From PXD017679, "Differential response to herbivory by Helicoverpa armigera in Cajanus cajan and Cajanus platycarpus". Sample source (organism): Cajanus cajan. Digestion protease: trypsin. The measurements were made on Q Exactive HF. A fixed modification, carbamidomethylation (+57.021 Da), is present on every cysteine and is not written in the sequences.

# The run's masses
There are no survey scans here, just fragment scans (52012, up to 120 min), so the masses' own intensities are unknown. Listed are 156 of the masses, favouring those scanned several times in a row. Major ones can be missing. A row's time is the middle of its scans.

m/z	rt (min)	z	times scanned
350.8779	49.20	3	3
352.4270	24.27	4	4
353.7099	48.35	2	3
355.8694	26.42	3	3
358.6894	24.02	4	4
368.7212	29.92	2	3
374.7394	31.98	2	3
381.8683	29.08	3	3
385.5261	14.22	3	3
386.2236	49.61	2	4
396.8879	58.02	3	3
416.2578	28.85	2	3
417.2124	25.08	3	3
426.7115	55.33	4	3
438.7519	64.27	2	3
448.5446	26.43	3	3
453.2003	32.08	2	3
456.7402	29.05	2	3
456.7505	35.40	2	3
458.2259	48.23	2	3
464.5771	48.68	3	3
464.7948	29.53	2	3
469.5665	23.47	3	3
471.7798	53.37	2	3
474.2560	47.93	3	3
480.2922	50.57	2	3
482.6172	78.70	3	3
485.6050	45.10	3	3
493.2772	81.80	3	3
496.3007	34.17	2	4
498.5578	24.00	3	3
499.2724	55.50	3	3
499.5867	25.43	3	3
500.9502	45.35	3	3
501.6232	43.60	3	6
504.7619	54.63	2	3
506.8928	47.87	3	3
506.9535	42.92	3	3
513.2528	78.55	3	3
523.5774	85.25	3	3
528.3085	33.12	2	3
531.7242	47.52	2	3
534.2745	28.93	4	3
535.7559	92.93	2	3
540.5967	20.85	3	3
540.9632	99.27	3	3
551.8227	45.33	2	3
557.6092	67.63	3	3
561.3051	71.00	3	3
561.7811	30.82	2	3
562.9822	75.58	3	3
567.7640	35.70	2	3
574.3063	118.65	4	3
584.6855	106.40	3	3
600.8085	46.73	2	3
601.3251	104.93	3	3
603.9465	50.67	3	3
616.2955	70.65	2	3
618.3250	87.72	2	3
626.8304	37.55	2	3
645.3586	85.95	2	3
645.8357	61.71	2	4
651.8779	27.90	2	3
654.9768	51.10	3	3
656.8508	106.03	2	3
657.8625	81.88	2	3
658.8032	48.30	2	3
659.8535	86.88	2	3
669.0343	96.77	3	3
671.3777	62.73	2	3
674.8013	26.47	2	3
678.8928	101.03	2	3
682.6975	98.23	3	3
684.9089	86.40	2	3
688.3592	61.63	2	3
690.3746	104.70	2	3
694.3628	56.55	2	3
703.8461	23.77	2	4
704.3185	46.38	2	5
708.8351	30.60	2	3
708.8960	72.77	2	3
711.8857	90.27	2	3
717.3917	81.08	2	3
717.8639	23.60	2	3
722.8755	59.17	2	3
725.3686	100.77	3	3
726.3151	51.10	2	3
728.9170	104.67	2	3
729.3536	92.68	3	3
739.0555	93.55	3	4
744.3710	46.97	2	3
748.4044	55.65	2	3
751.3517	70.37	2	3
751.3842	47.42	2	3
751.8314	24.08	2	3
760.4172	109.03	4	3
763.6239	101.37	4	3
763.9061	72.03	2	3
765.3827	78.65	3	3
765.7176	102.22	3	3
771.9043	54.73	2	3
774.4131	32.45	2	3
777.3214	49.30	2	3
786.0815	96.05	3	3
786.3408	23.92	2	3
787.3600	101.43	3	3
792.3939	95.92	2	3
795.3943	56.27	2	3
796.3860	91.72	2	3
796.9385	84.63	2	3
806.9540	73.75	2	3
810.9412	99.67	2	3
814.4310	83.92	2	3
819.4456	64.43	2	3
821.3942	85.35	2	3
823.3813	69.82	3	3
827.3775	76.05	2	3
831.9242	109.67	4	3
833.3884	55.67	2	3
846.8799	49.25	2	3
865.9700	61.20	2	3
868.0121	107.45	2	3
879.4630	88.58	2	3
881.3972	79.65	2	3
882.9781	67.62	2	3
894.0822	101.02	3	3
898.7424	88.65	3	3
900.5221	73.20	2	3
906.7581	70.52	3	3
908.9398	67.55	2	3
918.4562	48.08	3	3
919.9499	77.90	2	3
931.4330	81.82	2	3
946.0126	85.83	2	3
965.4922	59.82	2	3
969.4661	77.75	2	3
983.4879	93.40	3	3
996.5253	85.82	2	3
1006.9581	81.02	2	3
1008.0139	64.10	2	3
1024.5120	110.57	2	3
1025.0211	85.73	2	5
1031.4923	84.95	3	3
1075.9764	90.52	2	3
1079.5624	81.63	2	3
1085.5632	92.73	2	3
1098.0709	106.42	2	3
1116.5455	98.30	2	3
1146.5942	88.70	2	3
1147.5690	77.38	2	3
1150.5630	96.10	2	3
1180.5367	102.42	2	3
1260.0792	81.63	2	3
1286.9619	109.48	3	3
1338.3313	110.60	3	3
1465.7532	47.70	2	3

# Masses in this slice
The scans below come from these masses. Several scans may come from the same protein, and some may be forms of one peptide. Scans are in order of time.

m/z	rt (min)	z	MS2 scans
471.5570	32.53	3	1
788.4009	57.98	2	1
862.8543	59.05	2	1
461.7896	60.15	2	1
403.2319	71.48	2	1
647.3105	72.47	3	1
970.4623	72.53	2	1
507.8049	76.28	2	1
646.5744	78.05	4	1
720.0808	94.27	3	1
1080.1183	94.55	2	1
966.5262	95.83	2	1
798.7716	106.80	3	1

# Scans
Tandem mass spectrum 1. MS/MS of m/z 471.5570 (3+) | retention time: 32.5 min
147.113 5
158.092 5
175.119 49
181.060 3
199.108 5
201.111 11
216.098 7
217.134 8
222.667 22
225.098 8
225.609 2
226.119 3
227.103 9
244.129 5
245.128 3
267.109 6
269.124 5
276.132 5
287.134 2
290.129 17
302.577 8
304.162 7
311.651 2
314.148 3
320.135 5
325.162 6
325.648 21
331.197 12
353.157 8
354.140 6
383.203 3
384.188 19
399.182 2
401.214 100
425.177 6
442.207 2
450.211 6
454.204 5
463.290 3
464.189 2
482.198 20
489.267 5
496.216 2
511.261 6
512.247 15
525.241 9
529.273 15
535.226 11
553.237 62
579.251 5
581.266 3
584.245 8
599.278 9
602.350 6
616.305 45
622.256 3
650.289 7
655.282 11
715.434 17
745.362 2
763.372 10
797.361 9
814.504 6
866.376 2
What each peak is: 175.119 [y1] | 304.162 [y2] | 401.214 [y3] | 201.111 [y3²⁺] | 529.273 [y4] | 616.305 [y5] | 763.372 [y6] | 216.098 [b3] | 353.157 [b4] | 482.198 [b5] | 553.237 [b6] | 650.289 [b7] | 325.648 [b7²⁺] | 797.361 [b8] | 399.182 [b8²⁺] | 158.092 [y1-NH3] | 287.134 [y2-NH3] | 383.203 [y3-H2O] | 384.188 [y3-NH3] | 511.261 [y4-H2O] | 512.247 [y4-NH3] | 745.362 [y6-H2O] | 464.189 [b5-H2O] | 535.226 [b6-H2O] | 866.376 [b9-H2O] | 325.162 [a4] | 454.204 [a5] | 525.241 [a6] | 199.108 [internal PE-CO] | 217.134 [internal PF-CO] | 225.098 [internal SH] | 226.119 [internal QP] | 227.103 [internal PE] | 245.128 [internal PF] | 267.109 [internal HE] | 354.140 [internal SHE] | 425.177 [internal ASHE]
Peptide call: GASHEAPFSQPER (99%)
Looks chimeric with: KVIISAPSK, charge 2, m/z 471.80; its peaks: 147.113 [y1] | 331.197 [y3] | 489.267 [y5] | 602.350 [y6] | 715.434 [y7] | 814.504 [y8]

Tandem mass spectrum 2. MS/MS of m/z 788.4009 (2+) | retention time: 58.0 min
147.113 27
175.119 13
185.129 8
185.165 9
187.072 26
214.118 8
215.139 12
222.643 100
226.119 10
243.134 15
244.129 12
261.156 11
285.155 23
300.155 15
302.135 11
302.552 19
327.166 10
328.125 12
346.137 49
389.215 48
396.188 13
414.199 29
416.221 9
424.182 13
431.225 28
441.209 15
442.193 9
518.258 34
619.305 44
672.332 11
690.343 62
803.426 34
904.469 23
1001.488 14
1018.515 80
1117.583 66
What each peak is: 147.113 [y1] | 261.156 [y2] | 389.215 [y4] | 518.258 [y5] | 619.305 [y6] | 690.343 [y7] | 803.426 [y8] | 904.469 [y9] | 1018.515 [y10] | 1117.583 [y11] | 346.137 [b4] | 672.332 [b7] | 244.129 [y2-NH3] | 1001.488 [y10-NH3] | 328.125 [b4-H2O] | 441.209 [b5-H2O] | 442.193 [b5-NH3] | 185.129 [internal LA] | 187.072 [internal EG] | 214.118 [internal VN] | 215.139 [internal TL] | 285.155 [internal NGL] | 302.135 [internal ATE]
Peptide call: SSNGLVNTLATEGANK (99%)

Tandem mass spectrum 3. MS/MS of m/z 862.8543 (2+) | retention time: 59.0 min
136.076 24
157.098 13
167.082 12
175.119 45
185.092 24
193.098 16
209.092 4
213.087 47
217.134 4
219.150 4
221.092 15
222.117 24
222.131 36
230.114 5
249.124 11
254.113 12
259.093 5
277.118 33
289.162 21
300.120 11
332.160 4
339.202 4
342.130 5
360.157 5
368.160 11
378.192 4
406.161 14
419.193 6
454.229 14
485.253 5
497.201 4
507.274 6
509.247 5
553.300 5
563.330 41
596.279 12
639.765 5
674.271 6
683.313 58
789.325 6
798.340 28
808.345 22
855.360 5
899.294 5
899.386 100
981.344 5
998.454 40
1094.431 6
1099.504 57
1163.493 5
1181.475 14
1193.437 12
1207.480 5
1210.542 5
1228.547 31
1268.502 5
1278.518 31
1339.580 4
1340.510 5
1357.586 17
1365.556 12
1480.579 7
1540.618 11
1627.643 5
What each peak is: no assignments
Peptide call: unidentified
Seems to contain ions of: GYFEETVTDSSGNYR, charge 2, m/z 862.87; its peaks: 175.119 [y1] | 221.092 [b2] | 368.160 [b3] | 497.201 [b4] | 509.247 [y4] | 596.279 [y5] | 683.313 [y6] | 798.340 [y7] | 899.386 [y8] | 998.454 [y9] | 1099.504 [y10] | 1228.547 [y11] | 1357.586 [y12]

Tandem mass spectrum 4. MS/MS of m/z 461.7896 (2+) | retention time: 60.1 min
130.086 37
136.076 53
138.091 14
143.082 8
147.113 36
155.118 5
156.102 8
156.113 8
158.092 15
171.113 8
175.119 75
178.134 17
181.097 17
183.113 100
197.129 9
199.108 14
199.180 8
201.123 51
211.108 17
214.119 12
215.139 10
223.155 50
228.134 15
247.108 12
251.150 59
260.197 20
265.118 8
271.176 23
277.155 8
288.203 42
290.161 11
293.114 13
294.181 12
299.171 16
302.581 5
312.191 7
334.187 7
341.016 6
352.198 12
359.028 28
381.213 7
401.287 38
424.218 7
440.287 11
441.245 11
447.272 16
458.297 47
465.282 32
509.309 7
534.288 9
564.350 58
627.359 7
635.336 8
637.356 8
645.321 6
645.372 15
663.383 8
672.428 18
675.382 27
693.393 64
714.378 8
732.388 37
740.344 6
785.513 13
What each peak is: 147.113 [y1] | 260.197 [y2] | 458.297 [y4] | 672.428 [y6] | 785.513 [y7] | 251.150 [b2] | 352.198 [b3] | 465.282 [b4] | 663.383 [b6] | 130.086 [y1-NH3] | 440.287 [y4-H2O] | 334.187 [b3-H2O] | 447.272 [b4-H2O] | 645.372 [b6-H2O] | 223.155 [a2] | 294.181 [internal TLP-H2O] | 312.191 [internal TLP]
Peptide call: HLTLPTLK (99%)
Looks chimeric with: AAALNIVPTSTGAAK, charge 3, m/z 462.26; its peaks: 143.082 [b2] | 214.119 [b3] | 441.245 [b5] | 534.288 [y6] | 635.336 [y7] | 732.388 [y8]

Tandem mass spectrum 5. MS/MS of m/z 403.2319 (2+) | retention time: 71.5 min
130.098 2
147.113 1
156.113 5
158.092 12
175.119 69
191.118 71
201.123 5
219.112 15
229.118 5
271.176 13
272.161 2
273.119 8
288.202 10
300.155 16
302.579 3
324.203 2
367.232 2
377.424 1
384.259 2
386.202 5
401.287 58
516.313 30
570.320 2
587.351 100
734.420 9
What each peak is: 175.119 [y1] | 288.202 [y2] | 401.287 [y3] | 516.313 [y4] | 587.351 [y5] | 734.420 [y6] | 219.112 [b2] | 158.092 [y1-NH3] | 271.176 [y2-NH3] | 384.259 [y3-NH3] | 570.320 [y5-NH3] | 191.118 [a2] | 201.123 [internal DL-CO] | 229.118 [internal DL] | 300.155 [internal ADL]
Peptide call: AFADLLR (99%)

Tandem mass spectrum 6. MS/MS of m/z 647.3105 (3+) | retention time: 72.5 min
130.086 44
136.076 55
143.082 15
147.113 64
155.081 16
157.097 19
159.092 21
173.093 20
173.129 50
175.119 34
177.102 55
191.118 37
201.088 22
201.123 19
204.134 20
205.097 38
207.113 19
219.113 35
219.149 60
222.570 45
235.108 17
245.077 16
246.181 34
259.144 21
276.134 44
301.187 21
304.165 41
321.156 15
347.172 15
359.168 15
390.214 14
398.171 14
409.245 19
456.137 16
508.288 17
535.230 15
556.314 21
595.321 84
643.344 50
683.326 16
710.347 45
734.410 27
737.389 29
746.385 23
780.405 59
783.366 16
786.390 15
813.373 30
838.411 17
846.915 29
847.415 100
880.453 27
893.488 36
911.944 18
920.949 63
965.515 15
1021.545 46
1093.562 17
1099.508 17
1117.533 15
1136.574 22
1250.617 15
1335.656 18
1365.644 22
What each peak is: 147.113 [y1] | 246.181 [y2] | 409.245 [y3] | 556.314 [y4] | 643.344 [y5] | 780.405 [y6] | 893.488 [y7] | 1021.545 [y9] | 1136.574 [y10] | 1250.617 [y11] | 1365.644 [y12] | 683.326 [y12²⁺] | 783.366 [y14²⁺] | 157.097 [b2] | 304.165 [b3] | 130.086 [y1-NH3] | 276.134 [internal GFA] | 347.172 [internal GFAA] | 398.171 [internal SFY] | 535.230 [internal HSFY] | 136.076 [immonium Y]
Peptide call: VGFAAEDNDGALHSFYVK (99%)

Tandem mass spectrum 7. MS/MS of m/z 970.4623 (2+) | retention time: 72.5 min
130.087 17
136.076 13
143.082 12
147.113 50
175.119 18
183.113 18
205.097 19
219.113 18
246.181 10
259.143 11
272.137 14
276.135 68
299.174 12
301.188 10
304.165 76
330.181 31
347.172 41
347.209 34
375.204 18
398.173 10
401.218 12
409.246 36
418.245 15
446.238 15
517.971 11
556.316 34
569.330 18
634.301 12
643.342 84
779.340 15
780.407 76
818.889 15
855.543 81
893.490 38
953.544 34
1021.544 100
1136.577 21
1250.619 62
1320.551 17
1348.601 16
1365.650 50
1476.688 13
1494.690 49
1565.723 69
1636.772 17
Same neutral mass as scan 6, at another charge and at about the same time. Recurring here: scan 6's y4, y5, y6, y7, y9, y10, y11 and y12.
What each peak is: 147.113 [y1] | 246.181 [y2] | 409.246 [y3] | 556.316 [y4] | 643.342 [y5] | 780.407 [y6] | 893.490 [y7] | 1021.544 [y9] | 1136.577 [y10] | 1250.619 [y11] | 1365.650 [y12] | 1494.690 [y13] | 1565.723 [y14] | 1636.772 [y15] | 818.889 [y15²⁺] | 304.165 [b3] | 375.204 [b4] | 446.238 [b5] | 130.087 [y1-NH3] | 1476.688 [y13-H2O] | 347.209 [a4] | 418.245 [a5] | 143.082 [internal AA] | 205.097 [internal GF] | 219.113 [internal FA] | 276.135 [internal GFA] | 347.172 [internal GFAA] | 398.173 [internal SFY] | 136.076 [immonium Y]
Peptide call: VGFAAEDNDGALHSFYVK (99%)

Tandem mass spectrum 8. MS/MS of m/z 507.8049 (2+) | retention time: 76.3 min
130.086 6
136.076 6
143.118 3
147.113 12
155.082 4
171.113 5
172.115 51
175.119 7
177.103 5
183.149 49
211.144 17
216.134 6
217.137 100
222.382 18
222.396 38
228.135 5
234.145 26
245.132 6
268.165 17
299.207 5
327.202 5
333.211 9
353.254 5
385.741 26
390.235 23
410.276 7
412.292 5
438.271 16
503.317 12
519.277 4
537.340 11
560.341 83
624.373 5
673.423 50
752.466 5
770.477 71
What each peak is: no assignments
Peptide call: no reliable match

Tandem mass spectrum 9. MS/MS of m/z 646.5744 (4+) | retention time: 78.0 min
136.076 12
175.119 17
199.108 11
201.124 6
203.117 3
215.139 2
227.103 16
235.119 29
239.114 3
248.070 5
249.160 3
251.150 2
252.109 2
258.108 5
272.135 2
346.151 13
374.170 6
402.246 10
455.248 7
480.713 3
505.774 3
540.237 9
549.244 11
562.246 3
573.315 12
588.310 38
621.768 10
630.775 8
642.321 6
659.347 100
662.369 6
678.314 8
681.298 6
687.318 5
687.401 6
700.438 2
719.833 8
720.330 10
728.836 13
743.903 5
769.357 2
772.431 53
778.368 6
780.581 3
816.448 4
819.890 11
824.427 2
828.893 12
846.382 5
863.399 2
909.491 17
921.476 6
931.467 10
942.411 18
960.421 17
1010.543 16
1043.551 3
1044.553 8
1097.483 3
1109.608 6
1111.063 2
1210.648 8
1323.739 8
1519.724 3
What each peak is: 175.119 [y1] | 402.246 [y3] | 588.310 [y5] | 659.347 [y6] | 772.431 [y7] | 909.491 [y8] | 455.248 [y8²⁺] | 1010.543 [y9] | 505.774 [y9²⁺] | 1109.608 [y10] | 1210.648 [y11] | 1323.739 [y12] | 662.369 [y12²⁺] | 743.903 [y13²⁺] | 235.119 [b2] | 846.382 [b7] | 960.421 [b8] | 480.713 [b8²⁺] | 1097.483 [b9] | 549.244 [b9²⁺] | 630.775 [b10²⁺] | 687.318 [b11²⁺] | 642.321 [b16³⁺] | 272.135 [y2-NH3] | 346.151 [b3-H2O] | 681.298 [b6-H2O] | 942.411 [b8-H2O] | 540.237 [b9-H2O²⁺] | 621.768 [b10-H2O²⁺] | 678.314 [b11-H2O²⁺] | 728.836 [b12-H2O²⁺] | 778.368 [b13-H2O²⁺] | 828.893 [b14-H2O²⁺] | 199.108 [internal PE-CO] | 201.124 [internal TV] | 215.139 [internal LT] | 227.103 [internal PE] | 239.114 [internal TH] | 251.150 [internal HL] | 252.109 [internal NH] | 258.108 [internal AGE] | 374.170 [internal PEF] | 136.076 [immonium Y]
Peptide call: HPEFSTFNHYLTVTHLAGEINR (99%)

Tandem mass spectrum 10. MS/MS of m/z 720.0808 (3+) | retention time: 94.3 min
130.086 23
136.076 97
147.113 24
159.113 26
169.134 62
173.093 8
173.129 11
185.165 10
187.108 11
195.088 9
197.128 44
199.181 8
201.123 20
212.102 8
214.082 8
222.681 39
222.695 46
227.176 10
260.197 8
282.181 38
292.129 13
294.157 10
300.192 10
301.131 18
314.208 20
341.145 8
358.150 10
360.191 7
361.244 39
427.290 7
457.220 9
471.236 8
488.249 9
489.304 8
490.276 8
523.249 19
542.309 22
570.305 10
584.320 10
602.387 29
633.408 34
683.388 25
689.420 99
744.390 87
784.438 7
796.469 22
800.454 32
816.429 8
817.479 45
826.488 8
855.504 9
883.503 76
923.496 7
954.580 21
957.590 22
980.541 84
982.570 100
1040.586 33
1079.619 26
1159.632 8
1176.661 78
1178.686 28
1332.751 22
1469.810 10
What each peak is: 147.113 [y1] | 260.197 [y2] | 361.244 [y3] | 489.304 [y4] | 602.387 [y5] | 817.479 [y7] | 980.541 [y8] | 1176.661 [y10] | 1332.751 [y12] | 187.108 [b2] | 300.192 [b3] | 689.420 [b6] | 826.488 [b7] | 883.503 [b8] | 982.570 [b9] | 1079.619 [b10] | 1178.686 [b11] | 1469.810 [b13] | 130.086 [y1-NH3] | 800.454 [y7-NH3] | 1159.632 [y10-NH3] | 282.181 [b3-H2O] | 159.113 [a2] | 855.504 [a8] | 954.580 [a9] | 169.134 [internal VP-CO] | 173.129 [internal SL-CO] | 195.088 [internal HG] | 197.128 [internal VP] | 199.181 [internal LL-CO] | 201.123 [internal SL] | 227.176 [internal LL] | 292.129 [internal YQ] | 294.157 [internal HGV] | 301.131 [internal YH] | 314.208 [internal SLL] | 358.150 [internal YHG] | 360.191 [internal PVY] | 427.290 [internal SLLL] | 457.220 [internal YHGV] | 471.236 [internal LYHG] | 488.249 [internal PVYQ] | 136.076 [immonium Y]
Peptide call: VSLLLYHGVPVYQSLQTLK (99%)

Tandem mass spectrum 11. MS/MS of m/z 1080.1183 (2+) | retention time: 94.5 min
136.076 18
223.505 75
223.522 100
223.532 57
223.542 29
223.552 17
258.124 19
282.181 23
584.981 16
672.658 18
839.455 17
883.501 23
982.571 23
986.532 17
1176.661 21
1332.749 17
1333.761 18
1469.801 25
What each peak is: 1176.661 [y10] | 1332.749 [y12] | 883.501 [b8] | 982.571 [b9] | 1469.801 [b13] | 282.181 [b3-H2O] | 136.076 [immonium Y] | 1333.761 [y12 M+1]
Peptide call: VSLLLYHGVPVYQSLQTLK picked at isotope +1 (60%)

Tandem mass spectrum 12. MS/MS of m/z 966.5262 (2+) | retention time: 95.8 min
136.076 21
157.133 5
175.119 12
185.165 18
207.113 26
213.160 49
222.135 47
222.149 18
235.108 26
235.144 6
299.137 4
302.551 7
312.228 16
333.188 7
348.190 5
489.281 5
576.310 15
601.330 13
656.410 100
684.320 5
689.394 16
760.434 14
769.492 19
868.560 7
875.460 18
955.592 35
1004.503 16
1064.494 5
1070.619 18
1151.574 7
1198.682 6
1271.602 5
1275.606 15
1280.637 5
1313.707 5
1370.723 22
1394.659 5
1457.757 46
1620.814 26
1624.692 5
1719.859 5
What each peak is: 175.119 [y1] | 333.188 [y3] | 656.410 [y6] | 769.492 [y7] | 868.560 [y8] | 955.592 [y9] | 1070.619 [y10] | 1198.682 [y11] | 1313.707 [y12] | 1370.723 [y13] | 1457.757 [y14] | 1620.814 [y15] | 213.160 [b2] | 312.228 [b3] | 1064.494 [b10] | 601.330 [b6-H2O] | 185.165 [a2] | 136.076 [immonium Y]
Peptide call: VLVYSGDQDSVIPLLGTR (99%)

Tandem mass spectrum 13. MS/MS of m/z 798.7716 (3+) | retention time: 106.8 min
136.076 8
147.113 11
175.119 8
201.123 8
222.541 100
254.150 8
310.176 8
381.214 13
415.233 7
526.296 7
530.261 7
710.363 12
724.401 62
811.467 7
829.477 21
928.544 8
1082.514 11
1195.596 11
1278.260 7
What each peak is: 147.113 [y1] | 310.176 [y2] | 381.214 [y3] | 724.401 [y6] | 1082.514 [y9] | 1195.596 [y10] | 829.477 [b8] | 928.544 [b9] | 526.296 [b5-H2O] | 811.467 [b8-H2O] | 415.233 [internal PFVA] | 136.076 [immonium Y]
Peptide call: TKVNTATIVGTLIDQDPFVAYK (90%)

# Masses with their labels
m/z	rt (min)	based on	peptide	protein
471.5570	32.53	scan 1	GASHEAPFSQPER	Carboxypeptidase (A0A151SQZ6)
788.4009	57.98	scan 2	SSNGLVNTLATEGANK	Fasciclin-like arabinogalactan protein 2 (A0A151RZY4)
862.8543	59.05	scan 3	unassigned	-
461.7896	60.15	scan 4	HLTLPTLK	Fasciclin-like arabinogalactan protein 2 (A0A151RZY4)
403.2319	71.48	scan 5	AFADLLR	Fasciclin-like arabinogalactan protein 2 (A0A151RZY4)
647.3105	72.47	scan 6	VGFAAEDNDGALHSFYVK	Fasciclin-like arabinogalactan protein 2 (A0A151RZY4)
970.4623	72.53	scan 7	VGFAAEDNDGALHSFYVK	Fasciclin-like arabinogalactan protein 2 (A0A151RZY4)
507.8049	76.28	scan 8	unassigned	-
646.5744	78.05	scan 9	HPEFSTFNHYLTVTHLAGEINR	Fasciclin-like arabinogalactan protein 2 (A0A151RZY4)
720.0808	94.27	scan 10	VSLLLYHGVPVYQSLQTLK	Fasciclin-like arabinogalactan protein 2 (A0A151RZY4)
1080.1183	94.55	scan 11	VSLLLYHGVPVYQSLQTLK picked at isotope +1 (uncertain)	Fasciclin-like arabinogalactan protein 2 (A0A151RZY4), if the peptide is right
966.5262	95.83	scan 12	VLVYSGDQDSVIPLLGTR	Carboxypeptidase (A0A151SQZ6)
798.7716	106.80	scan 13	TKVNTATIVGTLIDQDPFVAYK	Fasciclin-like arabinogalactan protein 2 (A0A151RZY4)

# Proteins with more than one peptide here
- Scans 1 and 12: 2 peptides of Carboxypeptidase (KK1_003429, A0A151SQZ6). These scans cover residues 370-387 and 432-444 of its 463 residues.
- Scans 2, 4, 5, 6, 7, 9, 10 and 13: 7 peptides of Fasciclin-like arabinogalactan protein 2 (KK1_030201, A0A151RZY4). These scans cover residues 31-52, 73-80, 134-151, 197-203, 245-279 and 295-316 of its 407 residues. Scan 11 may belong here too.